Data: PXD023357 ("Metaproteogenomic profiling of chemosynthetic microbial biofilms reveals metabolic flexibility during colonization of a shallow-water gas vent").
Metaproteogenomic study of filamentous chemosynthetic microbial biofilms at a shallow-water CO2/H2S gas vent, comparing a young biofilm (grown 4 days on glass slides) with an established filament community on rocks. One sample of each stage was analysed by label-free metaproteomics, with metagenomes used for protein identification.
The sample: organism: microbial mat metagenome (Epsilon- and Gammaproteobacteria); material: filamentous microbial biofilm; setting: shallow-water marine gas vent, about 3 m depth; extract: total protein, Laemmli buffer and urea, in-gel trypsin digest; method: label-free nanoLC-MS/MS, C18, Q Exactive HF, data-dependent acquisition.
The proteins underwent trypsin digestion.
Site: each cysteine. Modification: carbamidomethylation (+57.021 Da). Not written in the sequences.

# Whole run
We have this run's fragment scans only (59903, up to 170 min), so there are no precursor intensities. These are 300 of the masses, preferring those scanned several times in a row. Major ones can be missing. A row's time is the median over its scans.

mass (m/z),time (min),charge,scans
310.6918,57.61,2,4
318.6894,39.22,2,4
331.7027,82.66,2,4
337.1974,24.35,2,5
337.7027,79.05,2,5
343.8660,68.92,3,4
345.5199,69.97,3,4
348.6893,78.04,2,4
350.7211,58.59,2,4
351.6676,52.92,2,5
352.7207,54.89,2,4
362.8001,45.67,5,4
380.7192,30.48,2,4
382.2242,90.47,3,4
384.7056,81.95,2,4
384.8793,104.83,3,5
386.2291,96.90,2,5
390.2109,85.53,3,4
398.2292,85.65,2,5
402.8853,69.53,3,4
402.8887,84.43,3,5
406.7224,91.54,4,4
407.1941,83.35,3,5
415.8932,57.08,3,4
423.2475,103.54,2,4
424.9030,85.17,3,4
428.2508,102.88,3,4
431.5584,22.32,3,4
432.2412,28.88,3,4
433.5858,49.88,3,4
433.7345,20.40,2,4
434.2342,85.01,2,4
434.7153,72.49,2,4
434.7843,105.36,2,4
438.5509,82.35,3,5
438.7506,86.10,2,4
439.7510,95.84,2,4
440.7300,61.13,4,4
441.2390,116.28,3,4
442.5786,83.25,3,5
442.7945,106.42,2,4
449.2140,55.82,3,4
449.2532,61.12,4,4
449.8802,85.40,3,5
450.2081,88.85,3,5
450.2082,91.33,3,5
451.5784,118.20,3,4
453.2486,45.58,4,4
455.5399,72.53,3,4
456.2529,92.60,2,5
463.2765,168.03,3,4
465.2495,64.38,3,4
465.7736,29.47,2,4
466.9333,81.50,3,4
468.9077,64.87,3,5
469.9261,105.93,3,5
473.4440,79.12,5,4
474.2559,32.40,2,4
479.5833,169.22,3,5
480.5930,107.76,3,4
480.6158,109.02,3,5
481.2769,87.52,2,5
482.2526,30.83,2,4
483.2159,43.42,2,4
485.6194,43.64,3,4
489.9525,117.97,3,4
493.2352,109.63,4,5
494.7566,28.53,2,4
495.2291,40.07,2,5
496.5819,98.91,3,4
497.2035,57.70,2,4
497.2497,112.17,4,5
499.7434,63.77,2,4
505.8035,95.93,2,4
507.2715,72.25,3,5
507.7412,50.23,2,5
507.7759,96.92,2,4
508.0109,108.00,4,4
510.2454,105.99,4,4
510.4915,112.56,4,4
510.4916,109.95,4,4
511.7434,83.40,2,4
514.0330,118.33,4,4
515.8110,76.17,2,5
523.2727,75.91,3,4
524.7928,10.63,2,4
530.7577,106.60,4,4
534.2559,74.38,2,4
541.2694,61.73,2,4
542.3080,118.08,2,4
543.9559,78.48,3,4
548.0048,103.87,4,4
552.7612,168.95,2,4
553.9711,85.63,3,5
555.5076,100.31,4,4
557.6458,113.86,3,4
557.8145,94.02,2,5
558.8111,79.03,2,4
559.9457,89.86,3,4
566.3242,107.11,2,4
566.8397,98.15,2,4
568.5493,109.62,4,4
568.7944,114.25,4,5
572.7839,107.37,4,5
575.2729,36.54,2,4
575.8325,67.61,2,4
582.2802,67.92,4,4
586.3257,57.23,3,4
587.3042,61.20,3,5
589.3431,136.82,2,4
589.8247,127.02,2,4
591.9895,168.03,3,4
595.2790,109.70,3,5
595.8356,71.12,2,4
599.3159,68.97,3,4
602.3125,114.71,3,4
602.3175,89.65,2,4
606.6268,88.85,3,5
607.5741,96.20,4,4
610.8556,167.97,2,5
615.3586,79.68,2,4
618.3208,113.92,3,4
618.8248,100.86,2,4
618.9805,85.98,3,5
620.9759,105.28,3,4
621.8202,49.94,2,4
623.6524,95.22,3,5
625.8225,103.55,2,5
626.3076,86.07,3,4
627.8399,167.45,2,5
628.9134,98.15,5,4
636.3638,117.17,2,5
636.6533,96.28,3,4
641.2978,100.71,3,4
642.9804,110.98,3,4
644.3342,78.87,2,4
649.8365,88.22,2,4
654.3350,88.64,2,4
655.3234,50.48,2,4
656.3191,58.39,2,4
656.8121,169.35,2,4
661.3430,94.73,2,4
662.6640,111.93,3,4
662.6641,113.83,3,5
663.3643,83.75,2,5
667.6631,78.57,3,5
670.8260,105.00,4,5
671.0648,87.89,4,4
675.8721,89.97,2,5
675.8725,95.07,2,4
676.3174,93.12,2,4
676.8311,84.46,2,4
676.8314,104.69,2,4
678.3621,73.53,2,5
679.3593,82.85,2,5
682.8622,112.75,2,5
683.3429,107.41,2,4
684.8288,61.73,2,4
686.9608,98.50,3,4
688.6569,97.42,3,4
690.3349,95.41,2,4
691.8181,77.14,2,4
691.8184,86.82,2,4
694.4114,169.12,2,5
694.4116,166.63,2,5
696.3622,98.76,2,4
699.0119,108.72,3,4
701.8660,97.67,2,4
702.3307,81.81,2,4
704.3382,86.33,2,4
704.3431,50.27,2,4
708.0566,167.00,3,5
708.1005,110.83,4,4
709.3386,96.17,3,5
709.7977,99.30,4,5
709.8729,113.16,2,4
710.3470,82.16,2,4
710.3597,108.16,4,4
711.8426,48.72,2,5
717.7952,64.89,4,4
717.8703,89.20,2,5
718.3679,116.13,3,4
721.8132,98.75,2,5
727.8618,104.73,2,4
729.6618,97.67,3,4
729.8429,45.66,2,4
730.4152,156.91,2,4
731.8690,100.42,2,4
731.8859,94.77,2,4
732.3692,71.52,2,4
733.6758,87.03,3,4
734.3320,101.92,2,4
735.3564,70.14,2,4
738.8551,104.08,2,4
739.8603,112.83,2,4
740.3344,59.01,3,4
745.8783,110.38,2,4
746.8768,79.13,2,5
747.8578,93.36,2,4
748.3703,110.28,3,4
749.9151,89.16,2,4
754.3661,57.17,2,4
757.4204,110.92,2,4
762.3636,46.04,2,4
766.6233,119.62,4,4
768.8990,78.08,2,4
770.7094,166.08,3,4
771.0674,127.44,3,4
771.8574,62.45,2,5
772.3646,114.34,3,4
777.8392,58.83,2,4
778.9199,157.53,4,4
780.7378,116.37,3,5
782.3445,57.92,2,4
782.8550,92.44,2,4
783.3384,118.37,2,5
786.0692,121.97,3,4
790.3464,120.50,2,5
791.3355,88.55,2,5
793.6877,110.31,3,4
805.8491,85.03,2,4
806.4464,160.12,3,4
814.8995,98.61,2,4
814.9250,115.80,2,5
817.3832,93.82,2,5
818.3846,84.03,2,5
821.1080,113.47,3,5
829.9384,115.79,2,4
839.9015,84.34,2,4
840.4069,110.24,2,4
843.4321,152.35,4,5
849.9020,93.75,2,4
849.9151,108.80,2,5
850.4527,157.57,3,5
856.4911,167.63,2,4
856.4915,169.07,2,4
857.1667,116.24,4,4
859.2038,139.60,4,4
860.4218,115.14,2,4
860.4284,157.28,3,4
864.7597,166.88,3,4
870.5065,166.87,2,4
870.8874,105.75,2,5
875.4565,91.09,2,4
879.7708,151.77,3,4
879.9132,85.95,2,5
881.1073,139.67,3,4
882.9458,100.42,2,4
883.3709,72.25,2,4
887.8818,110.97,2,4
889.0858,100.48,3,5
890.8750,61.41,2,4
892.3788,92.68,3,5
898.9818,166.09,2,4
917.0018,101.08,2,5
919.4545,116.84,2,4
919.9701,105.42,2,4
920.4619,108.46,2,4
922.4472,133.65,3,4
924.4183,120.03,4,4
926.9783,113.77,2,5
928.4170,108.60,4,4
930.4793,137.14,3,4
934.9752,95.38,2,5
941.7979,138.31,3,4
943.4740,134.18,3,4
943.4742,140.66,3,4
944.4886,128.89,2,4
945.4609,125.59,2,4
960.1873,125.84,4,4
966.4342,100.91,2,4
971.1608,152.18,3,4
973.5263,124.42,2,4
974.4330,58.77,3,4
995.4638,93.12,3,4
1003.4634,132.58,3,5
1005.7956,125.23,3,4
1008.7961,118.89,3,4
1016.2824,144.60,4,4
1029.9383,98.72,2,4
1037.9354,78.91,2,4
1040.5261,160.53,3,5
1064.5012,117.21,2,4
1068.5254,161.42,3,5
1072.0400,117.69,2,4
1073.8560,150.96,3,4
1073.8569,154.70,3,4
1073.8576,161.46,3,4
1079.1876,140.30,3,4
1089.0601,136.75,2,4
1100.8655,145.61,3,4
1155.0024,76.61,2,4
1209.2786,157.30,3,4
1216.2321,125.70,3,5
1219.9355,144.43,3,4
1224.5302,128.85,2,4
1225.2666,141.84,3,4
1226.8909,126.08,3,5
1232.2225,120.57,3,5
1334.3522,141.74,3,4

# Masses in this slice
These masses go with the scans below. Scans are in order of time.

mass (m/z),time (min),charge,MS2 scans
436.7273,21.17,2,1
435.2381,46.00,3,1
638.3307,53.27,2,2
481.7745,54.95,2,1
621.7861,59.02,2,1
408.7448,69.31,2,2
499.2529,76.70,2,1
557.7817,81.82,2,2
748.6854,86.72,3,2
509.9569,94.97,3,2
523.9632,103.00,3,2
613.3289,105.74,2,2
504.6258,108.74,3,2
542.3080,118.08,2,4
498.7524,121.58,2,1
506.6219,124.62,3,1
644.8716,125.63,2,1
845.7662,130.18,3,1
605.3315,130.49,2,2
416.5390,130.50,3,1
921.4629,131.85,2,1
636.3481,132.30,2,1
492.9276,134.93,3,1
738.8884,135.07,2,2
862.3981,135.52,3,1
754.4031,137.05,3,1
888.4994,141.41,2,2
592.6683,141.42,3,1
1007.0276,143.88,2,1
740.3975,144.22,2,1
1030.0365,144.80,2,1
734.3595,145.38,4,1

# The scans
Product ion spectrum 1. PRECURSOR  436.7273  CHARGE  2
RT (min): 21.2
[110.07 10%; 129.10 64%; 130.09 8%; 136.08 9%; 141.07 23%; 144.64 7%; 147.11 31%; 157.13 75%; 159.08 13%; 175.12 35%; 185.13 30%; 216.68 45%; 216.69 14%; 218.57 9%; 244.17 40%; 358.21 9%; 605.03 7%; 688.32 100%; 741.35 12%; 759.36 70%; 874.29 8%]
Ions assigned:
m/z 147.11: y(1) +K
m/z 244.17: y(2) +P
m/z 358.21: y(3) +N
m/z 688.32: y(6) +SNE
m/z 759.36: y(7) +A
m/z 185.13: b(2) +LA
m/z 129.10: y(1)-H2O
m/z 130.09: y(1)-NH3
m/z 741.35: y(7)-H2O
m/z 157.13: a(2)
m/z 141.07: int(AS-H2O)
m/z 159.08: int(AS)
Leading candidate: LASNENPK (prob. 90%)

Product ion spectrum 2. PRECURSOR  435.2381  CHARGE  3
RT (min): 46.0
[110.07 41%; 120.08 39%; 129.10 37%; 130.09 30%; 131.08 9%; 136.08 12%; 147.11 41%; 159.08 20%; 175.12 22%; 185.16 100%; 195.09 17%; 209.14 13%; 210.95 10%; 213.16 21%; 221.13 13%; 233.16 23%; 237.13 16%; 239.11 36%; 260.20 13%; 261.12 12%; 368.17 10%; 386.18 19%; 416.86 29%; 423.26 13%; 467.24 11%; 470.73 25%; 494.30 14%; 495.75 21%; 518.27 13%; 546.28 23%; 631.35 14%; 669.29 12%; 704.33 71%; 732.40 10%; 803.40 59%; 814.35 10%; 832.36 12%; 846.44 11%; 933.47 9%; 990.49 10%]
Ions assigned:
m/z 147.11: y(1) +K
m/z 260.20: y(2) +I
m/z 423.26: y(3) +Y
m/z 494.30: y(4) +A
m/z 631.35: y(5) +H
m/z 732.40: y(6) +T
m/z 846.44: y(7) +N
m/z 933.47: y(8) +S
m/z 467.24: y(8)++
m/z 990.49: y(9) +G
m/z 495.75: y(9)++
m/z 546.28: y(10)++ +T
m/z 213.16: b(2) +VI
m/z 129.10: y(1)-H2O
m/z 130.09: y(1)-NH3
m/z 185.16: a(2)
m/z 131.08: int(TG-CO)
m/z 159.08: int(TG)
m/z 239.11: int(TH)
m/z 110.07: imm(H)
m/z 136.08: imm(Y)
Leading candidate: VITGSNTHAYIK (prob. 99%)

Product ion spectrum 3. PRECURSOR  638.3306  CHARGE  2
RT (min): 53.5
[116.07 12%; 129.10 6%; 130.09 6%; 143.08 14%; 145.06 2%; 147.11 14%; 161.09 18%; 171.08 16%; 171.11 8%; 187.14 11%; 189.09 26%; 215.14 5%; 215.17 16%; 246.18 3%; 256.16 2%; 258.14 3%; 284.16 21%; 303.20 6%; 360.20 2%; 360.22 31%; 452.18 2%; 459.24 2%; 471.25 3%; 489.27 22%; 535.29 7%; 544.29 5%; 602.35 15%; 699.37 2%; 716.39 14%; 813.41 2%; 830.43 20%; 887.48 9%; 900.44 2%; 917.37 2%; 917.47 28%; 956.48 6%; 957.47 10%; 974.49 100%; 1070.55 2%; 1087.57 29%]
Ions assigned:
m/z 147.11: y(1) +K
m/z 246.18: y(2) +V
m/z 303.20: y(3) +G
m/z 360.22: y(4) +G
m/z 489.27: y(5) +E
m/z 602.35: y(6) +L
m/z 716.39: y(7) +N
m/z 830.43: y(8) +N
m/z 917.47: y(9) +S
m/z 459.24: y(9)++
m/z 974.49: y(10) +G
m/z 1087.57: y(11) +L
m/z 544.29: y(11)++
m/z 189.09: b(2) +ST
m/z 129.10: y(1)-H2O
m/z 130.09: y(1)-NH3
m/z 471.25: y(5)-H2O
m/z 699.37: y(7)-NH3
m/z 813.41: y(8)-NH3
m/z 900.44: y(9)-NH3
m/z 956.48: y(10)-H2O
m/z 957.47: y(10)-NH3
m/z 1070.55: y(11)-NH3
m/z 535.29: y(11)-H2O++
m/z 171.08: b(2)-H2O
m/z 284.16: b(3)-H2O
m/z 161.09: a(2)
m/z 145.06: int(GS)
m/z 171.11: int(LG)
m/z 187.14: int(TL-CO)
m/z 215.14: int(TL)
m/z 258.14: int(LGS)
Leading candidate: STLGSNNLEGGVK (prob. 99%)

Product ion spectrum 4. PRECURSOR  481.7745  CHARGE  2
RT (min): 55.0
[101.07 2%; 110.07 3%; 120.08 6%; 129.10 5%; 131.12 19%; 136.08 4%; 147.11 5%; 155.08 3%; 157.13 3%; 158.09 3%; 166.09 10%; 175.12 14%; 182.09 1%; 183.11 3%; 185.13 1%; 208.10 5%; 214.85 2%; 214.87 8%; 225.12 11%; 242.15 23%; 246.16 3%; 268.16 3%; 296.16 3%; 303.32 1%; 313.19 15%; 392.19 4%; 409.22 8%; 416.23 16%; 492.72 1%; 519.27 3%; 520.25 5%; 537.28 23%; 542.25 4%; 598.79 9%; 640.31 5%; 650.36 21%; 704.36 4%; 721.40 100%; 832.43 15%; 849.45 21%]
Ions assigned:
m/z 175.12: y(1) +R
m/z 246.16: y(2) +A
m/z 409.22: y(3) +Y
m/z 537.28: y(4) +Q
m/z 650.36: y(5) +I
m/z 721.40: y(6) +A
m/z 849.45: y(7) +Q
m/z 242.15: b(2) +IQ
m/z 313.19: b(3) +A
m/z 158.09: y(1)-NH3
m/z 392.19: y(3)-NH3
m/z 519.27: y(4)-H2O
m/z 520.25: y(4)-NH3
m/z 832.43: y(7)-NH3
m/z 225.12: b(2)-NH3
m/z 296.16: b(3)-NH3
m/z 157.13: int(AI-CO)
m/z 185.13: int(AI)
m/z 101.07: imm(Q)
m/z 136.08: imm(Y)
Leading candidate: IQAIQYAR (prob. 99%)

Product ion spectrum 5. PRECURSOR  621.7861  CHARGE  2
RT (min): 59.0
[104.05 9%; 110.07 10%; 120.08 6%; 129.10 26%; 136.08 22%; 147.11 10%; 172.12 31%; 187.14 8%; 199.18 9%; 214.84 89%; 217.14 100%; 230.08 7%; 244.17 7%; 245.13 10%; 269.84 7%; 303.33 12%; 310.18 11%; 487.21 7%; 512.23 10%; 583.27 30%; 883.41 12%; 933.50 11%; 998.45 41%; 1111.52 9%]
Ions assigned:
m/z 147.11: y(1) +K
m/z 310.18: y(2) +Y
m/z 512.23: y(4) +SD
m/z 583.27: y(5) +A
m/z 883.41: y(8) +SNV
m/z 998.45: y(9) +D
m/z 1111.52: y(10) +L
m/z 245.13: b(2) +ML
m/z 129.10: y(1)-H2O
m/z 217.14: a(2)
m/z 104.05: imm(M)
m/z 136.08: imm(Y)
Leading candidate: MLDSNVASDYK (prob. 99%)

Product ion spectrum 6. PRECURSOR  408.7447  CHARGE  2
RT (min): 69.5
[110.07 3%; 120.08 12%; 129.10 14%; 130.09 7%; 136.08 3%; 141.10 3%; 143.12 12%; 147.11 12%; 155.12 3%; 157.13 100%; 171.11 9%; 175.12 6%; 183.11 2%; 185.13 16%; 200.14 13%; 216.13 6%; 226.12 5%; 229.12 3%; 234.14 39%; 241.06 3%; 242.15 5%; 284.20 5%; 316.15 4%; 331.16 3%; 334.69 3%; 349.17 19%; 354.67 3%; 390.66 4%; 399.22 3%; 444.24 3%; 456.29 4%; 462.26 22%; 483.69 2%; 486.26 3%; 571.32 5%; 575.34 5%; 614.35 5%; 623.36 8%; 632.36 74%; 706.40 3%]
Ions assigned:
m/z 147.11: y(1) +K
m/z 234.14: y(2) +S
m/z 349.17: y(3) +D
m/z 462.26: y(4) +L
m/z 575.34: y(5) +I
m/z 632.36: y(6) +G
m/z 185.13: b(2) +AI
m/z 242.15: b(3) +G
m/z 129.10: y(1)-H2O
m/z 130.09: y(1)-NH3
m/z 216.13: y(2)-H2O
m/z 331.16: y(3)-H2O
m/z 444.24: y(4)-H2O
m/z 614.35: y(6)-H2O
m/z 157.13: a(2)
m/z 143.12: int(IG-CO)
m/z 171.11: int(IG)
m/z 229.12: int(LD)
m/z 284.20: int(IGI)
m/z 316.15: int(LDS)
m/z 399.22: int(GILD)
Leading candidate: AIGILDSK (prob. 99%)

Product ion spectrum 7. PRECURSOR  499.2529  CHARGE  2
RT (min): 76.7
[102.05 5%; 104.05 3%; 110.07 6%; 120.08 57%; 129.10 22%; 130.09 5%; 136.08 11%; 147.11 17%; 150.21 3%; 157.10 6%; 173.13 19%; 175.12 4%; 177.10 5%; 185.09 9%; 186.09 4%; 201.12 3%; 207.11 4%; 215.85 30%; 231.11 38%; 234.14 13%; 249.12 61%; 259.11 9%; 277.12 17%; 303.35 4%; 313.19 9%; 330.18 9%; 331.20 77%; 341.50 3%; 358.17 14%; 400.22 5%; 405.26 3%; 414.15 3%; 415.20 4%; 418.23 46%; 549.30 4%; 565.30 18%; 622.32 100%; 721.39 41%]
Ions assigned:
m/z 147.11: y(1) +K
m/z 234.14: y(2) +S
m/z 331.20: y(3) +P
m/z 418.23: y(4) +S
m/z 565.30: y(5) +F
m/z 622.32: y(6) +G
m/z 721.39: y(7) +V
m/z 277.12: b(2) +EF
m/z 129.10: y(1)-H2O
m/z 130.09: y(1)-NH3
m/z 313.19: y(3)-H2O
m/z 400.22: y(4)-H2O
m/z 259.11: b(2)-H2O
m/z 358.17: b(3)-H2O
m/z 415.20: b(4)-H2O
m/z 102.05: a(1)
m/z 249.12: a(2)
m/z 157.10: int(VG)
m/z 185.09: int(SP)
m/z 120.08: imm(F)
Leading candidate: EFVGFSPSK (prob. 99%)

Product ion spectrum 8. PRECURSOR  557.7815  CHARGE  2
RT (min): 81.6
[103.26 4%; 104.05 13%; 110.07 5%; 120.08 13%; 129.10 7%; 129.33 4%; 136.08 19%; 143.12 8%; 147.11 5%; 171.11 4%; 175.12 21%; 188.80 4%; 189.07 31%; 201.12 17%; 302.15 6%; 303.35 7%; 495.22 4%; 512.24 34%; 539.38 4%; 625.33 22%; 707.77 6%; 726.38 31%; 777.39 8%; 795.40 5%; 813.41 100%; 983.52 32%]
Ions assigned:
m/z 175.12: y(1) +R
m/z 512.24: y(4) +SSY
m/z 625.33: y(5) +I
m/z 726.38: y(6) +T
m/z 813.41: y(7) +S
m/z 983.52: y(9) +GI
m/z 189.07: b(2) +MG
m/z 302.15: b(3) +I
m/z 495.22: y(4)-NH3
m/z 795.40: y(7)-H2O
m/z 143.12: int(GI-CO)
m/z 171.11: int(GI)
m/z 201.12: int(IS)
m/z 104.05: imm(M)
m/z 136.08: imm(Y)
Leading candidate: MGISTISSYR (prob. 99%)

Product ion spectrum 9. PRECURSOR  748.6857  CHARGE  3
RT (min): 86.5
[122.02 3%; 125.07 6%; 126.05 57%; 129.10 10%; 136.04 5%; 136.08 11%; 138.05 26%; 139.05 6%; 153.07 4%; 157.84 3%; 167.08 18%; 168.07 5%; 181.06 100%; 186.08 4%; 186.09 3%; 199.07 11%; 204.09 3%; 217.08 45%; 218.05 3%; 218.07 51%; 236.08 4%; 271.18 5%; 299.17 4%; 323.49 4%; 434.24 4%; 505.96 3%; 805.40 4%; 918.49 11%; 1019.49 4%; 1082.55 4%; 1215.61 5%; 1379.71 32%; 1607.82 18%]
Ions assigned: none made
Leading candidate: unassigned

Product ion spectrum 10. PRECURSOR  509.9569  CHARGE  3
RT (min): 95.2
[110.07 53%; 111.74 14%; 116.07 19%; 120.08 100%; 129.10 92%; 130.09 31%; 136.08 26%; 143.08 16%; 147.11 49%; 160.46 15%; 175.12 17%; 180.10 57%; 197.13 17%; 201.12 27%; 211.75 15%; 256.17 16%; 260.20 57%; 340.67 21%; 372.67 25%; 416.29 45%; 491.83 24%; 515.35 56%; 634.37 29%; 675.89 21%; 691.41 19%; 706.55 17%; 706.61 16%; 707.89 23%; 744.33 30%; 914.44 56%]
Ions assigned:
m/z 147.11: y(1) +K
m/z 260.20: y(2) +I
m/z 416.29: y(4) +GV
m/z 515.35: y(5) +V
m/z 634.37: y(12)++
m/z 707.89: y(13)++ +M[Oxidation]
m/z 744.33: b(6)
m/z 372.67: b(6)++
m/z 914.44: b(8) +VA
m/z 129.10: y(1)-H2O
m/z 130.09: y(1)-NH3
m/z 675.89: y(13)-CH4SO++
m/z 197.13: b(2)-CH4SO
m/z 256.17: int(VVG)
Leading candidate: LM[Oxidation]DRPDVAVVGVIK (prob. 99%)

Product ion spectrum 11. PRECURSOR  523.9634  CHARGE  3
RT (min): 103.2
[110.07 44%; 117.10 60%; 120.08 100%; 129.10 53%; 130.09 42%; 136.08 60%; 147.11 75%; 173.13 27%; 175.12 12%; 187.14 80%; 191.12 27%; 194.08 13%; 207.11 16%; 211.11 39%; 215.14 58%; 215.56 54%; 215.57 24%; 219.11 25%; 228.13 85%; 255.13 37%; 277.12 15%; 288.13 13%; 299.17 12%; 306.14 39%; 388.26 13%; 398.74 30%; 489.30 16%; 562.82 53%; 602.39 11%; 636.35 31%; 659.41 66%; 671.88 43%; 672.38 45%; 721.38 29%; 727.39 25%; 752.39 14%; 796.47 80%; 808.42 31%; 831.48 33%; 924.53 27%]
Ions assigned:
m/z 147.11: y(1) +K
m/z 388.26: y(4) +AGI
m/z 489.30: y(5) +T
m/z 602.39: y(6) +I
m/z 659.41: y(7) +G
m/z 796.47: y(8) +H
m/z 398.74: y(8)++
m/z 924.53: y(9) +Q
m/z 562.82: y(11)++ +SL
m/z 636.35: y(12)++ +F
m/z 671.88: y(13)++ +A
m/z 228.13: b(2) +VQ
m/z 299.17: b(3) +A
m/z 129.10: y(1)-H2O
m/z 130.09: y(1)-NH3
m/z 727.39: y(14)-NH3++
m/z 211.11: b(2)-NH3
m/z 187.14: int(IT-CO)
m/z 191.12: int(AF-CO)
m/z 215.14: int(IT)
m/z 219.11: int(AF)
m/z 288.13: int(AFS-H2O)
m/z 306.14: int(AFS)
m/z 110.07: imm(H)
m/z 120.08: imm(F)
m/z 672.38: y(13)++ M+1
Leading candidate: VQAFSLQHGITAGIK (prob. 99%)

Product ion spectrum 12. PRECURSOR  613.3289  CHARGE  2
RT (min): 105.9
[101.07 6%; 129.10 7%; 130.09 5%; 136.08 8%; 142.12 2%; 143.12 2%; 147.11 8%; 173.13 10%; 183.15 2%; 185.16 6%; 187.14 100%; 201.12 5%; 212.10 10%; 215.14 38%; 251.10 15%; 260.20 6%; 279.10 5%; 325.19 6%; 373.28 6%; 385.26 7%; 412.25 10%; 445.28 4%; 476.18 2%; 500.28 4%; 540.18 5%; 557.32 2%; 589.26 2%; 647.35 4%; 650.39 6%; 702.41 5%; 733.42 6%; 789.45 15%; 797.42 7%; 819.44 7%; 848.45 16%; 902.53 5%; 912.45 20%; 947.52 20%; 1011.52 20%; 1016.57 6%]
Ions assigned:
m/z 147.11: y(1) +K
m/z 260.20: y(2) +L
m/z 373.28: y(3) +L
m/z 650.39: y(5) +NY
m/z 797.42: y(6) +M[Oxidation]
m/z 912.45: y(7) +D
m/z 1011.52: y(8) +V
m/z 215.14: b(2) +TL
m/z 129.10: y(1)-H2O
m/z 130.09: y(1)-NH3
m/z 733.42: y(6)-CH4SO
m/z 848.45: y(7)-CH4SO
m/z 947.52: y(8)-CH4SO
m/z 187.14: a(2)
m/z 476.18: int(VDM[Oxidation]N)
m/z 540.18: int(DM[Oxidation]NY)
m/z 136.08: imm(Y)
Leading candidate: TLVDM[Oxidation]NYLLK (prob. 99%)
Apparently also in the isolation window: LPNISASVGQLK, 2+, precursor 613.86. Ions: b(3) 325.19, y(4) 445.28, y(7) 702.41, y(8) 789.45, y(9) 902.53, y(10) 1016.57

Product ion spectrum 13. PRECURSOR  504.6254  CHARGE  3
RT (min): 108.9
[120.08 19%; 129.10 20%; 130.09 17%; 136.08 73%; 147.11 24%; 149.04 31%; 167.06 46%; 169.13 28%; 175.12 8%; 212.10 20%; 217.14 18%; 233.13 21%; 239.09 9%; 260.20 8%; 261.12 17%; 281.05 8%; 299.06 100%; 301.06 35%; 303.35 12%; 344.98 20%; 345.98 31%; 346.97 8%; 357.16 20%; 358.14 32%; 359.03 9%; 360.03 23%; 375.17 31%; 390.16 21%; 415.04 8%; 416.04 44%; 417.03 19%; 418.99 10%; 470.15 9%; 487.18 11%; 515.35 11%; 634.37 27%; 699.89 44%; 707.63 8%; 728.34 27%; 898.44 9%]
Against scan 10, the neutral mass is about 15.99 Da lighter. Recurring here: scan 10's y(1), y(2), y(5) and y(12)++. Moved by the same mass, divided by the ion's charge: that scan's b(6) to 728.34, b(8) to 898.44, y(13)++ to 699.89.
Ions assigned:
m/z 147.11: y(1) +K
m/z 260.20: y(2) +I
m/z 515.35: y(5) +VGV
m/z 634.37: y(12)++
m/z 699.89: y(13)++ +M
m/z 728.34: b(6)
m/z 898.44: b(8) +VA
m/z 129.10: y(1)-H2O
m/z 130.09: y(1)-NH3
m/z 217.14: a(2)
Leading candidate: LMDRPDVAVVGVIK (prob. 99%)

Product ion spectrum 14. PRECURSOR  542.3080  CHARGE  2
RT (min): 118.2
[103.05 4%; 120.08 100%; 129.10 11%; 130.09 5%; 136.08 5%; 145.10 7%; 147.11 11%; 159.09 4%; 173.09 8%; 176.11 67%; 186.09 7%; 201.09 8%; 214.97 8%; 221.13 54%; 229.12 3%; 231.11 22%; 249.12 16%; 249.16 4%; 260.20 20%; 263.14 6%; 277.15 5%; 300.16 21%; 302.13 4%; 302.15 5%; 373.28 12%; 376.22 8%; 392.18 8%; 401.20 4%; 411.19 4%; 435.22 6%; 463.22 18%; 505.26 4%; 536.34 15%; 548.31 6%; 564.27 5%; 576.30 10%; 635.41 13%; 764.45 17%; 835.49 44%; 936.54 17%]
Ions assigned:
m/z 147.11: y(1) +K
m/z 260.20: y(2) +L
m/z 373.28: y(3) +I
m/z 536.34: y(4) +Y
m/z 635.41: y(5) +V
m/z 764.45: y(6) +E
m/z 835.49: y(7) +A
m/z 936.54: y(8) +T
m/z 249.12: b(2) +FT
m/z 129.10: y(1)-H2O
m/z 130.09: y(1)-NH3
m/z 231.11: b(2)-H2O
m/z 302.15: b(3)-H2O
m/z 221.13: a(2)
m/z 145.10: int(TA-CO)
m/z 173.09: int(TA)
m/z 201.09: int(AE)
m/z 229.12: int(EV)
m/z 249.16: int(YI-CO)
m/z 263.14: int(VY)
m/z 277.15: int(YI)
m/z 300.16: int(AEV)
m/z 302.13: int(TAE)
m/z 376.22: int(VYI)
m/z 392.18: int(EVY)
m/z 401.20: int(TAEV)
m/z 463.22: int(AEVY)
m/z 505.26: int(EVYI)
m/z 120.08: imm(F)
m/z 136.08: imm(Y)
Leading candidate: FTAEVYILK (prob. 99%)

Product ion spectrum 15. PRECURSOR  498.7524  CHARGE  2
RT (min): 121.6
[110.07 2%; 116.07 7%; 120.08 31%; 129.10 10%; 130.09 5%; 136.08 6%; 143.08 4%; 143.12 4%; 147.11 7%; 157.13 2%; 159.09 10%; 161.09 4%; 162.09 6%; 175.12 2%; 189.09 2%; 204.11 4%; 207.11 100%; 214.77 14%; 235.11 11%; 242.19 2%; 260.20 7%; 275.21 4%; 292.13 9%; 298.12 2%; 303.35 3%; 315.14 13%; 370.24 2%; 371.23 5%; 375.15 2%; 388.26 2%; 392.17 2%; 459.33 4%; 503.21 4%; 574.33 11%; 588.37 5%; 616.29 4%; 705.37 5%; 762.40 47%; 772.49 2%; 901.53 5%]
Ions assigned:
m/z 147.11: y(1) +K
m/z 260.20: y(2) +L
m/z 388.26: y(3) +Q
m/z 574.33: y(4) +W
m/z 705.37: y(5) +M
m/z 762.40: y(6) +G
m/z 235.11: b(2) +SF
m/z 292.13: b(3) +G
m/z 129.10: y(1)-H2O
m/z 130.09: y(1)-NH3
m/z 242.19: y(2)-H2O
m/z 370.24: y(3)-H2O
m/z 371.23: y(3)-NH3
m/z 207.11: a(2)
m/z 315.14: int(WQ)
m/z 375.15: int(GMW)
m/z 503.21: int(GMWQ)
m/z 120.08: imm(F)
m/z 159.09: imm(W)
Leading candidate: SFGMWQLK (prob. 99%)

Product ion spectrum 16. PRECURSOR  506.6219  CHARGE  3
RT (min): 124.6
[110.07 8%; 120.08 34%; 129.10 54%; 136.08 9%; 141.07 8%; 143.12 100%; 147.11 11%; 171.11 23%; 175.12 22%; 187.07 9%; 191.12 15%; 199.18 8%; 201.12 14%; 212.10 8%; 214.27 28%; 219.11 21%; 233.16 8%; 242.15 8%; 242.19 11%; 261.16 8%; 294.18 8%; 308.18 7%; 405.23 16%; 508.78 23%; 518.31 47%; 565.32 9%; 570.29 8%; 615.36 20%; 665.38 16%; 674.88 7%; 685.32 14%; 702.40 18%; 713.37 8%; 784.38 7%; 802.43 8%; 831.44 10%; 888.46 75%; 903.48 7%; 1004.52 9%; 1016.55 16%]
Ions assigned:
m/z 175.12: y(1) +R
m/z 405.23: y(3) +MV
m/z 518.31: y(4) +L
m/z 831.44: y(7) +E[Methyl]GP[Oxidation]
m/z 888.46: y(8) +G
m/z 1016.55: y(9) +K
m/z 508.78: y(9)++
m/z 565.32: y(10)++ +L
m/z 171.11: b(2) +GI
m/z 242.15: b(3) +A
m/z 665.38: y(12)-H2O++
m/z 143.12: a(2)
m/z 191.12: int(AF-CO)
m/z 219.11: int(AF)
m/z 242.19: int(LK)
m/z 120.08: imm(F)
Leading candidate: GIAFLKGE[Methyl]GP[Oxidation]LMVR (prob. 40%); alternatively GIAFLKGE[Methyl]GPLM[Oxidation]VR (prob. 10%)
Localization is not certain.

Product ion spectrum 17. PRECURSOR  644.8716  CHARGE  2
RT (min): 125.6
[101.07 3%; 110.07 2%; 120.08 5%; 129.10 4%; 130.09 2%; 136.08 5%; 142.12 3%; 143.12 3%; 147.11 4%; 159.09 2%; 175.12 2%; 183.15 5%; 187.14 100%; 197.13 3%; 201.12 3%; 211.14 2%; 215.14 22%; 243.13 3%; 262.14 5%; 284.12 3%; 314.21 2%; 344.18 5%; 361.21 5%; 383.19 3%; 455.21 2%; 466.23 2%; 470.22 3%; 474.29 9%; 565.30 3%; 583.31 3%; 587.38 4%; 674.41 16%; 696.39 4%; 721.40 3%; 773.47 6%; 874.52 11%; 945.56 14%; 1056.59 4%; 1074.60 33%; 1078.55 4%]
Ions assigned:
m/z 147.11: y(1) +K
m/z 262.14: y(2) +D
m/z 361.21: y(3) +V
m/z 474.29: y(4) +L
m/z 587.38: y(5) +I
m/z 674.41: y(6) +S
m/z 773.47: y(7) +V
m/z 874.52: y(8) +T
m/z 945.56: y(9) +A
m/z 1074.60: y(10) +E
m/z 215.14: b(2) +TI
m/z 344.18: b(3) +E
m/z 129.10: y(1)-H2O
m/z 130.09: y(1)-NH3
m/z 1056.59: y(10)-H2O
m/z 197.13: b(2)-H2O
m/z 187.14: a(2)
m/z 201.12: int(TV)
m/z 243.13: int(IE)
m/z 314.21: int(SIL)
Leading candidate: TIEATVSILVDK (prob. 99%)

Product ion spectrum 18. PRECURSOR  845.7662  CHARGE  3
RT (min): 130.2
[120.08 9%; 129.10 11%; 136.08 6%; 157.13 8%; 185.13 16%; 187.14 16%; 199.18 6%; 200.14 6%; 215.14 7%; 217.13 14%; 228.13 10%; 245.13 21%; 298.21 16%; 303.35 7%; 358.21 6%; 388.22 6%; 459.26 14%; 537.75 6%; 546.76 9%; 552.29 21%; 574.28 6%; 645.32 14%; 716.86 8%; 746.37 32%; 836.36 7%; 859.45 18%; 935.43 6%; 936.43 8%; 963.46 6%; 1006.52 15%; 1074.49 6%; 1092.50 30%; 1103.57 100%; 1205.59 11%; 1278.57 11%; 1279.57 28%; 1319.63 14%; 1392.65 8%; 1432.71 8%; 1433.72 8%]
Ions assigned:
m/z 388.22: y(4)
m/z 459.26: y(5) +A
m/z 574.28: y(6) +D
m/z 645.32: y(7) +A
m/z 746.37: y(8) +T
m/z 859.45: y(9) +I
m/z 1006.52: y(10) +F
m/z 1103.57: y(11) +P
m/z 552.29: y(11)++
m/z 963.46: b(9)
m/z 1092.50: b(10) +E
m/z 546.76: b(10)++
m/z 1205.59: b(11) +I
m/z 1319.63: b(12) +N
m/z 1432.71: b(13) +L
m/z 716.86: b(13)++
m/z 129.10: y(1)-H2O
m/z 1074.49: b(10)-H2O
m/z 537.75: b(10)-H2O++
m/z 187.14: int(IT-CO)
m/z 200.14: int(IN-CO)
m/z 215.14: int(IT)
m/z 217.13: int(PF-CO)
m/z 228.13: int(IN)
m/z 245.13: int(PF)
m/z 358.21: int(LPF)
m/z 120.08: imm(F)
m/z 1433.72: b(13) M+1
Leading candidate: KELSSSTETEINLPFITADASGPK (prob. 99%)

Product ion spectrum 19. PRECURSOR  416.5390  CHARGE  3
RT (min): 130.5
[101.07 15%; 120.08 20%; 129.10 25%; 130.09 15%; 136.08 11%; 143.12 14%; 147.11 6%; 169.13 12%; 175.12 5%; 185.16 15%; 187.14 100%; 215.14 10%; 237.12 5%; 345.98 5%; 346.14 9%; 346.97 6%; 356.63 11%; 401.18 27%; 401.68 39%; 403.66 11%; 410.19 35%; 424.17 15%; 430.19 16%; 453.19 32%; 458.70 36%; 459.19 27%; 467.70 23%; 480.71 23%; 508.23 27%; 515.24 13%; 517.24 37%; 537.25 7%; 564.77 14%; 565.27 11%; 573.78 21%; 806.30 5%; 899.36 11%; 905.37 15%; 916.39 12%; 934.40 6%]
Against scan 12, the neutral mass is about 21.95 Da heavier. Recurring here: scan 12's b(2) and y(1). Shifted by that mass: scan 12's y(7) to 934.40.
Ions assigned:
m/z 147.11: y(1) +K
m/z 187.14: y(3)++ +LL
m/z 934.40: y(7)
m/z 467.70: y(7)++
m/z 517.24: y(8)++ +V
m/z 573.78: y(9)++ +L
m/z 215.14: b(2) +TL
m/z 129.10: y(1)-H2O
m/z 130.09: y(1)-NH3
m/z 916.39: y(7)-H2O
m/z 458.70: y(7)-H2O++
m/z 459.19: y(7)-NH3++
m/z 508.23: y(8)-H2O++
m/z 564.77: y(9)-H2O++
m/z 565.27: y(9)-NH3++
m/z 136.08: imm(Y)
Leading candidate: TLVDMNYLLK plus a calcium ion in place of two protons (+37.947 Da), site not determined (prob. 90%)

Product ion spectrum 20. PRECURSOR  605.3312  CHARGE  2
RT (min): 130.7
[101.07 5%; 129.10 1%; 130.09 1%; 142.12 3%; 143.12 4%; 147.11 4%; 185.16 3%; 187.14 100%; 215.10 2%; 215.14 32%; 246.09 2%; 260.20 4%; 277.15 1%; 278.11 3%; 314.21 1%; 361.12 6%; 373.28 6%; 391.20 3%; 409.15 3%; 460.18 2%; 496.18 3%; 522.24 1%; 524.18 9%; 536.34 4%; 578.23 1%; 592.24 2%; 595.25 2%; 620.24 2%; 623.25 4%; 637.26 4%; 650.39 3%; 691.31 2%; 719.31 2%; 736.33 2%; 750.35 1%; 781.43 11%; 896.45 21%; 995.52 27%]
Compared with scan 12, the neutral mass is about 16.00 Da lighter. The peaks in common include scan 12's b(2), y(1), y(2), y(3) and y(5). Shifted by that mass: that scan's y(6) to 781.43, y(7) to 896.45, y(8) to 995.52.
Ions assigned:
m/z 147.11: y(1) +K
m/z 260.20: y(2) +L
m/z 373.28: y(3) +L
m/z 536.34: y(4) +Y
m/z 650.39: y(5) +N
m/z 781.43: y(6) +M
m/z 896.45: y(7) +D
m/z 995.52: y(8) +V
m/z 215.14: b(2) +TL
m/z 314.21: b(3) +V
m/z 129.10: y(1)-H2O
m/z 130.09: y(1)-NH3
m/z 187.14: a(2)
m/z 215.10: int(VD)
m/z 246.09: int(MN)
m/z 277.15: int(YL)
m/z 278.11: int(NY)
m/z 361.12: int(DMN)
m/z 391.20: int(NYL)
m/z 409.15: int(MNY)
m/z 460.18: int(VDMN)
m/z 522.24: int(MNYL)
m/z 524.18: int(DMNY)
Leading candidate: TLVDMNYLLK (prob. 99%)

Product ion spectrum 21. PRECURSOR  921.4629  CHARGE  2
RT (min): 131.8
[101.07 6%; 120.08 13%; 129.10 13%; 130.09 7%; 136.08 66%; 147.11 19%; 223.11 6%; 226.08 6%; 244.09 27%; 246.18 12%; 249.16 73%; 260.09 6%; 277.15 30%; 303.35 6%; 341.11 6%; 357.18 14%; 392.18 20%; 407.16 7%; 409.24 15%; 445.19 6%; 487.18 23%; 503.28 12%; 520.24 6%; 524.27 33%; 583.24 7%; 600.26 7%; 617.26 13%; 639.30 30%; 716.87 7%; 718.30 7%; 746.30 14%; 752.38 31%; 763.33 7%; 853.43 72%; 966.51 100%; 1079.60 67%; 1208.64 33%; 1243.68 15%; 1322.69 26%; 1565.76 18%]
Ions assigned:
m/z 147.11: y(1) +K
m/z 246.18: y(2) +V
m/z 409.24: y(3) +Y
m/z 524.27: y(4) +D
m/z 639.30: y(5) +D
m/z 752.38: y(6) +I
m/z 853.43: y(7) +T
m/z 966.51: y(8) +L
m/z 1079.60: y(9) +I
m/z 1208.64: y(10) +E
m/z 1322.69: y(11) +N
m/z 1565.76: y(13) +DQ
m/z 277.15: b(2) +LY
m/z 392.18: b(3) +D
m/z 520.24: b(4) +Q
m/z 763.33: b(6) +NE
m/z 129.10: y(1)-H2O
m/z 130.09: y(1)-NH3
m/z 716.87: y(12)-H2O++
m/z 617.26: b(5)-NH3
m/z 746.30: b(6)-NH3
m/z 249.16: a(2)
m/z 244.09: int(DQ)
m/z 357.18: int(NEI)
m/z 407.16: int(YDQ)
m/z 445.19: int(TIDD)
m/z 487.18: int(DQNE)
m/z 101.07: imm(Q)
m/z 136.08: imm(Y)
Leading candidate: LYDQNEILTIDDYVK (prob. 99%)

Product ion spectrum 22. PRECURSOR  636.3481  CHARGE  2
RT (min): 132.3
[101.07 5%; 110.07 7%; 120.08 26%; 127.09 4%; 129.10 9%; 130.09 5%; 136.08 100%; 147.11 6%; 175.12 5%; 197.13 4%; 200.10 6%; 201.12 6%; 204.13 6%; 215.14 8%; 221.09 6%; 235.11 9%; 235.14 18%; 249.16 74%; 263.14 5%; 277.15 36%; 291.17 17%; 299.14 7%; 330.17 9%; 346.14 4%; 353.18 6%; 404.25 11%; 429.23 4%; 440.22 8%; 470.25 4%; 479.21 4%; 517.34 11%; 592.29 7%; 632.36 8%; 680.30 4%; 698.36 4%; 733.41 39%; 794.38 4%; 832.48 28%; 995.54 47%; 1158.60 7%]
Ions assigned: none made
Leading candidate: no reliable match

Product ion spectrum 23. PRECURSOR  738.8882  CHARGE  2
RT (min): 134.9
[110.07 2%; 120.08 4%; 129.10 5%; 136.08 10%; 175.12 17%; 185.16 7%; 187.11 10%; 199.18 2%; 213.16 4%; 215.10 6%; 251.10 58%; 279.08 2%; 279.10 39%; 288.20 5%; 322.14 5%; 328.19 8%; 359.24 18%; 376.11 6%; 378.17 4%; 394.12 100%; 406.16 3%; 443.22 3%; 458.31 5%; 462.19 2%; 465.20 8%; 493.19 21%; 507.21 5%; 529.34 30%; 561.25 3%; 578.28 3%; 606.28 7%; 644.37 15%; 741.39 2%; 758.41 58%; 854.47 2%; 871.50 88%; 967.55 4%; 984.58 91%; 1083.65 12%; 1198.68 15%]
Ions assigned:
m/z 175.12: y(1) +R
m/z 288.20: y(2) +L
m/z 359.24: y(3) +A
m/z 458.31: y(4) +V
m/z 529.34: y(5) +A
m/z 644.37: y(6) +D
m/z 758.41: y(7) +N
m/z 871.50: y(8) +L
m/z 984.58: y(9) +L
m/z 1083.65: y(10) +V
m/z 1198.68: y(11) +D
m/z 279.10: b(2) +DY
m/z 394.12: b(3) +D
m/z 493.19: b(4) +V
m/z 606.28: b(5) +L
m/z 741.39: y(7)-NH3
m/z 854.47: y(8)-NH3
m/z 967.55: y(9)-NH3
m/z 376.11: b(3)-H2O
m/z 251.10: a(2)
m/z 465.20: a(4)
m/z 578.28: a(5)
m/z 185.16: int(VL-CO)
m/z 187.11: int(DV-CO)
m/z 213.16: int(VL)
m/z 215.10: int(DV)
m/z 328.19: int(DVL)
m/z 378.17: int(YDV)
m/z 136.08: imm(Y)
Leading candidate: DYDVLLNDAVALR (prob. 99%)

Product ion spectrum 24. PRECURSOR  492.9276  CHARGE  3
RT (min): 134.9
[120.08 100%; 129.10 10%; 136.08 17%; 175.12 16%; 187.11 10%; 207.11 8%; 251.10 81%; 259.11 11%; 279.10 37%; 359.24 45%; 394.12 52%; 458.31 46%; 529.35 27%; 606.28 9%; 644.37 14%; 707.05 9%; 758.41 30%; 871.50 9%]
Same neutral mass as scan 23, at another charge and at about the same time. Recurring here: that scan's b(5), y(1), y(3), y(4), y(5), y(6), y(7) and y(8).
Ions assigned:
m/z 175.12: y(1) +R
m/z 359.24: y(3) +AL
m/z 458.31: y(4) +V
m/z 529.35: y(5) +A
m/z 644.37: y(6) +D
m/z 758.41: y(7) +N
m/z 871.50: y(8) +L
m/z 279.10: b(2) +DY
m/z 394.12: b(3) +D
m/z 606.28: b(5) +VL
m/z 251.10: a(2)
m/z 136.08: imm(Y)
Leading candidate: DYDVLLNDAVALR (prob. 99%)

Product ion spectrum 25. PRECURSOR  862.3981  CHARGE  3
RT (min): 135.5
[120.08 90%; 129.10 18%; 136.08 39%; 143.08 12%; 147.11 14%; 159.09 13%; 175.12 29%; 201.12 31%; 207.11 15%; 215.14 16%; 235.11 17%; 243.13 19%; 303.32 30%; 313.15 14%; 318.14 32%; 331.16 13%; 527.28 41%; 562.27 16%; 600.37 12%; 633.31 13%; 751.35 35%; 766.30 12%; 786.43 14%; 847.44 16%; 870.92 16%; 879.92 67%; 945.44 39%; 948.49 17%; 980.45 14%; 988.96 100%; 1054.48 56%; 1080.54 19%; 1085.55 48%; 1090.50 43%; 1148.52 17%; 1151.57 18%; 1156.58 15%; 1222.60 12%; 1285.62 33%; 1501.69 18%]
Ions assigned:
m/z 175.12: y(1) +R
m/z 562.27: y(5)
m/z 633.31: y(6) +A
m/z 847.44: y(8) +TL
m/z 948.49: y(9) +T
m/z 1085.55: y(10) +H
m/z 1156.58: y(11) +A
m/z 1285.62: y(12) +E
m/z 1501.69: y(14) +SE
m/z 751.35: y(14)++
m/z 879.92: y(17)++ +GSI
m/z 945.44: y(18)++ +M
m/z 988.96: y(19)++ +S
m/z 1054.48: y(20)++ +M
m/z 235.11: b(2) +FS
m/z 870.92: y(17)-H2O++
m/z 980.45: y(19)-NH3++
m/z 318.14: b(3)-H2O
m/z 207.11: a(2)
m/z 143.08: int(AA)
m/z 201.12: int(SI)
m/z 215.14: int(TL)
m/z 331.16: int(STAA)
m/z 120.08: imm(F)
Leading candidate: FSTAAMSMGSISEEAHTTLAAAMNR (prob. 99%)

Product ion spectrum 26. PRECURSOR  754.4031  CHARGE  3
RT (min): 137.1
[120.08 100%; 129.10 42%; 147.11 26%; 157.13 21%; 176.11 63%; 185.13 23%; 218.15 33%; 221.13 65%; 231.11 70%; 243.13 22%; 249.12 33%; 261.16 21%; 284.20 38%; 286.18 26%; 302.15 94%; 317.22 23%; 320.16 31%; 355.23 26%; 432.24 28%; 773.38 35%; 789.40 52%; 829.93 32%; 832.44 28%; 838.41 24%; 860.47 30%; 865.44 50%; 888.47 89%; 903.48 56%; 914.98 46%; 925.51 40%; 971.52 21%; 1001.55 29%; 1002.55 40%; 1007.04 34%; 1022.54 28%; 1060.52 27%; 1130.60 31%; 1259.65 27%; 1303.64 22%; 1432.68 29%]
Ions assigned:
m/z 147.11: y(1) +K
m/z 218.15: y(2) +A
m/z 317.22: y(3) +V
m/z 432.24: y(4) +D
m/z 1060.52: y(10)
m/z 1303.64: y(12) +DK
m/z 1432.68: y(13) +E
m/z 773.38: y(14)++ +I
m/z 829.93: y(15)++ +I
m/z 865.44: y(16)++ +A
m/z 914.98: y(17)++ +V
m/z 971.52: y(18)++ +L
m/z 1007.04: y(19)++ +A
m/z 249.12: b(2) +FT
m/z 320.16: b(3) +A
m/z 1022.54: b(19)++
m/z 129.10: y(1)-H2O
m/z 231.11: b(2)-H2O
m/z 302.15: b(3)-H2O
m/z 221.13: a(2)
m/z 157.13: int(AL-CO)
m/z 185.13: int(AL)
m/z 243.13: int(IE)
m/z 284.20: int(ALV)
m/z 286.18: int(TAL)
m/z 355.23: int(ALVA)
m/z 120.08: imm(F)
Leading candidate: FTALVAIIEDKDEEAAIDVAK (prob. 99%)

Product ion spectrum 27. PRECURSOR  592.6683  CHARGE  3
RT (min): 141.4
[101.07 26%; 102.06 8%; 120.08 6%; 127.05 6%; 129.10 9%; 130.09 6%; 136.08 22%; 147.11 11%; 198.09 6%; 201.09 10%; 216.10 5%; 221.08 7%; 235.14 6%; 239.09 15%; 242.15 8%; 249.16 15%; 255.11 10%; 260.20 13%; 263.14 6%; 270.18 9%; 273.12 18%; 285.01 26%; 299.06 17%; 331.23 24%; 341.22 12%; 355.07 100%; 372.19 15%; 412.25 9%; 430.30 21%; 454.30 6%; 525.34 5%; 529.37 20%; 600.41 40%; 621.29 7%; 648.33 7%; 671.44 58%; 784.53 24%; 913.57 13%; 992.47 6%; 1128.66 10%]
Ions assigned:
m/z 147.11: y(1) +K
m/z 260.20: y(2) +L
m/z 331.23: y(3) +A
m/z 430.30: y(4) +V
m/z 529.37: y(5) +V
m/z 600.41: y(6) +A
m/z 671.44: y(7) +A
m/z 784.53: y(8) +L
m/z 913.57: y(9) +E
m/z 1128.66: y(12) +GSA
m/z 273.12: b(3) +GSQ
m/z 372.19: b(4) +V
m/z 648.33: b(6) +YL
m/z 992.47: b(10)
m/z 129.10: y(1)-H2O
m/z 130.09: y(1)-NH3
m/z 127.05: b(2)-H2O
m/z 255.11: b(3)-H2O
m/z 198.09: int(SQ-H2O)
m/z 201.09: int(AE)
m/z 216.10: int(SQ)
m/z 235.14: int(VY-CO)
m/z 242.15: int(AAV)
m/z 263.14: int(VY)
m/z 270.18: int(AVV)
m/z 341.22: int(AAVV)
m/z 101.07: imm(Q)
m/z 102.06: imm(E)
m/z 136.08: imm(Y)
Leading candidate: GSQVYLGSAELAAVVALK (prob. 99%)

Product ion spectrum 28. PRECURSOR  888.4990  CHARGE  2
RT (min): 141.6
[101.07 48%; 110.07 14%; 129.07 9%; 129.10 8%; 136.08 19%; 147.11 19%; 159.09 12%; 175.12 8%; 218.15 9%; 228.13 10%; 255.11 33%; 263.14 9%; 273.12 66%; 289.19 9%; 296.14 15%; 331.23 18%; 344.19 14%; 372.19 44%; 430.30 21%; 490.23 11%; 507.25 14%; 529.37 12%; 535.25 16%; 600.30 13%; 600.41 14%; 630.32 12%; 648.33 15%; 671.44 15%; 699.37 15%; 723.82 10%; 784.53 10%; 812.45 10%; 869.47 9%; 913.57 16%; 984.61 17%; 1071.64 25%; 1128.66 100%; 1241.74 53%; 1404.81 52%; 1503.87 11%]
Same neutral mass as scan 27, in a different charge state and at about the same time. The peaks in common include scan 27's y(3), y(4), y(5), y(6), y(7), y(8), y(9) and y(12).
Ions assigned:
m/z 147.11: y(1) +K
m/z 331.23: y(3) +AL
m/z 430.30: y(4) +V
m/z 529.37: y(5) +V
m/z 600.41: y(6) +A
m/z 671.44: y(7) +A
m/z 784.53: y(8) +L
m/z 913.57: y(9) +E
m/z 984.61: y(10) +A
m/z 1071.64: y(11) +S
m/z 1128.66: y(12) +G
m/z 1241.74: y(13) +L
m/z 1404.81: y(14) +Y
m/z 1503.87: y(15) +V
m/z 273.12: b(3) +GSQ
m/z 372.19: b(4) +V
m/z 535.25: b(5) +Y
m/z 648.33: b(6) +L
m/z 129.10: y(1)-H2O
m/z 255.11: b(3)-H2O
m/z 630.32: b(6)-H2O
m/z 344.19: a(4)
m/z 507.25: a(5)
m/z 228.13: int(QV)
m/z 263.14: int(VY)
m/z 101.07: imm(Q)
m/z 136.08: imm(Y)
Leading candidate: GSQVYLGSAELAAVVALK (prob. 99%)

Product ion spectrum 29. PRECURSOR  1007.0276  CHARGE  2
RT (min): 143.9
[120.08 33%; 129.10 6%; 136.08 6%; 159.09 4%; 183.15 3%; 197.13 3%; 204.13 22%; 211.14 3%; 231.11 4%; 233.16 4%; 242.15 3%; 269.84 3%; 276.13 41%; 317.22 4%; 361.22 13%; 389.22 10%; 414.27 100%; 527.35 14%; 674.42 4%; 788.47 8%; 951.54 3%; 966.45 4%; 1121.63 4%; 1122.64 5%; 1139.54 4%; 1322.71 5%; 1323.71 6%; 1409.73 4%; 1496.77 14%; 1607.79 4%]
Ions assigned:
m/z 204.13: y(2) +GK
m/z 317.22: y(3) +L
m/z 414.27: y(4) +P
m/z 527.35: y(5) +L
m/z 674.42: y(6) +F
m/z 788.47: y(7) +N
m/z 951.54: y(8) +Y
m/z 1121.63: y(10) +GL
m/z 1322.71: y(13) +GGS
m/z 1409.73: y(14) +S
m/z 1496.77: y(15) +S
m/z 276.13: b(3) +AGF
m/z 389.22: b(4) +I
m/z 129.10: y(1)-H2O
m/z 1607.79: y(16)-NH3
m/z 361.22: a(4)
m/z 183.15: int(LP-CO)
m/z 211.14: int(LP)
m/z 242.15: int(IQ)
m/z 120.08: imm(F)
m/z 136.08: imm(Y)
m/z 1122.64: y(10) M+1
m/z 1323.71: y(13) M+1
Leading candidate: AGFIQSSGGSGLYNFLPLGK (prob. 99%)

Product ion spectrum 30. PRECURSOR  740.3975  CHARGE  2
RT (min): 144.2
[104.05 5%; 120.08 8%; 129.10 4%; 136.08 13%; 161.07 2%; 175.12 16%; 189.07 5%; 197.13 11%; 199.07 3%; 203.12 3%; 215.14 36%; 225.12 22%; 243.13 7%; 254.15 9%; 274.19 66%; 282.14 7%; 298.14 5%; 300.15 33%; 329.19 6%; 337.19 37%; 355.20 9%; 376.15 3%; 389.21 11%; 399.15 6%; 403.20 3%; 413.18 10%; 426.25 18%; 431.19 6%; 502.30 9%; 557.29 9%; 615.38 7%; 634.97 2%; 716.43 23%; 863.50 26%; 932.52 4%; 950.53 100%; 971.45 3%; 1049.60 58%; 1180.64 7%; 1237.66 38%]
Ions assigned:
m/z 175.12: y(1) +R
m/z 274.19: y(2) +V
m/z 389.21: y(3) +D
m/z 502.30: y(4) +I
m/z 615.38: y(5) +L
m/z 716.43: y(6) +T
m/z 863.50: y(7) +F
m/z 950.53: y(8) +S
m/z 1049.60: y(9) +V
m/z 1180.64: y(10) +M
m/z 1237.66: y(11) +G
m/z 243.13: b(2) +EL
m/z 300.15: b(3) +G
m/z 431.19: b(4) +M
m/z 932.52: y(8)-H2O
m/z 225.12: b(2)-H2O
m/z 282.14: b(3)-H2O
m/z 413.18: b(4)-H2O
m/z 215.14: a(2)
m/z 403.20: a(4)
m/z 161.07: int(GM-CO)
m/z 189.07: int(GM)
m/z 104.05: imm(M)
m/z 120.08: imm(F)
Leading candidate: ELGMVSFTLIDVR (prob. 99%)

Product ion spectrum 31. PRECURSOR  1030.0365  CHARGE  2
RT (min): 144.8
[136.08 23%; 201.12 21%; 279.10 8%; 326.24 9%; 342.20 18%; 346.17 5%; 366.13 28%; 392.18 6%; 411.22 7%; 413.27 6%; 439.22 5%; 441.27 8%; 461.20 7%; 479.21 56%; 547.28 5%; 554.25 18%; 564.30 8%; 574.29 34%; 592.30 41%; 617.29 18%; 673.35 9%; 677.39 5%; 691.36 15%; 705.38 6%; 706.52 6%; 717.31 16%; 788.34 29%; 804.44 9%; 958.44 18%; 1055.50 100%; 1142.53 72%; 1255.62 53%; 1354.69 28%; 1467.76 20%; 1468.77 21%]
Ions assigned:
m/z 439.22: y(3) +YEK
m/z 554.25: y(4) +D
m/z 717.31: y(5) +Y
m/z 788.34: y(6) +A
m/z 958.44: y(8) +GI
m/z 1055.50: y(9) +P
m/z 1142.53: y(10) +S
m/z 1255.62: y(11) +L
m/z 1354.69: y(12) +V
m/z 1467.76: y(13) +L
m/z 201.12: b(2) +IS
m/z 479.21: b(4) +YD
m/z 592.30: b(5) +I
m/z 705.38: b(6) +L
m/z 804.44: b(7) +V
m/z 346.17: b(3)-H2O
m/z 461.20: b(4)-H2O
m/z 574.29: b(5)-H2O
m/z 564.30: a(5)
m/z 677.39: a(6)
m/z 279.10: int(YD)
m/z 326.24: int(ILV)
m/z 342.20: int(DIL)
m/z 366.13: int(SYD)
m/z 392.18: int(YDI)
m/z 413.27: int(LVLS)
m/z 441.27: int(DILV)
m/z 617.29: int(PGIAYD)
m/z 136.08: imm(Y)
m/z 1468.77: y(13) M+1
Leading candidate: ISYDILVLSPGIAYDYEK (prob. 50%); alternatively LSYDILVLSPGIAYDYEK (prob. 50%)
Mass alone cannot separate the I and L versions.

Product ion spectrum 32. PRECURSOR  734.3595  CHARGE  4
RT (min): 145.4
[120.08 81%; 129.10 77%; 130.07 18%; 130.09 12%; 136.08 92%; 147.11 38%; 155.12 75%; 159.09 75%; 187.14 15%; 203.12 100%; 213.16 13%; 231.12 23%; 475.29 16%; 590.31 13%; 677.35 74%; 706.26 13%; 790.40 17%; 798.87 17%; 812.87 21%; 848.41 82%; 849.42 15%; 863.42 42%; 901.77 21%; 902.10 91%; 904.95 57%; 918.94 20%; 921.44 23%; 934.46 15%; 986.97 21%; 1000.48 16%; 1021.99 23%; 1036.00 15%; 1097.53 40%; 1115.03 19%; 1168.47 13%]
Ions assigned: none made
Leading candidate: not identified

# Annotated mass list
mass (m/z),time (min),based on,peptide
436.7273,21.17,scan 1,LASNENPK
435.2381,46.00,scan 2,VITGSNTHAYIK
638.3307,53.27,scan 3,STLGSNNLEGGVK
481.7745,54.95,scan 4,IQAIQYAR
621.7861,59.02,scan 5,MLDSNVASDYK
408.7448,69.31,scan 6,AIGILDSK
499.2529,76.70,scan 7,EFVGFSPSK
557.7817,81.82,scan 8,MGISTISSYR
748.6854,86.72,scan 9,no label
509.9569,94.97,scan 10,LM[Oxidation]DRPDVAVVGVIK
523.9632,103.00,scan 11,VQAFSLQHGITAGIK
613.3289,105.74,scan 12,TLVDM[Oxidation]NYLLK
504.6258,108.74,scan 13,LMDRPDVAVVGVIK
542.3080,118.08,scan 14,FTAEVYILK
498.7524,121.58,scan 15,SFGMWQLK
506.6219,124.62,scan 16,GIAFLKGE[Methyl]GP[Oxidation]LMVR (only a guess)
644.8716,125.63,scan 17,TIEATVSILVDK
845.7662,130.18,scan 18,KELSSSTETEINLPFITADASGPK
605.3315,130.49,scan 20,TLVDMNYLLK
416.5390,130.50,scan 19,TLVDMNYLLK + a calcium ion in place of two protons (+37.947 Da) (site open)
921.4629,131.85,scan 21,LYDQNEILTIDDYVK
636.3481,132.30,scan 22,no label
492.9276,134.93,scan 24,DYDVLLNDAVALR
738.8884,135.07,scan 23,DYDVLLNDAVALR
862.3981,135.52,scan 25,FSTAAMSMGSISEEAHTTLAAAMNR
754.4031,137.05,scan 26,FTALVAIIEDKDEEAAIDVAK
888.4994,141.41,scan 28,GSQVYLGSAELAAVVALK
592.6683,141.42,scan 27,GSQVYLGSAELAAVVALK
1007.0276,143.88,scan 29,AGFIQSSGGSGLYNFLPLGK
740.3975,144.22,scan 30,ELGMVSFTLIDVR
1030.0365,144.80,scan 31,ISYDILVLSPGIAYDYEK (I or L uncertain)
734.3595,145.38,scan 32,no label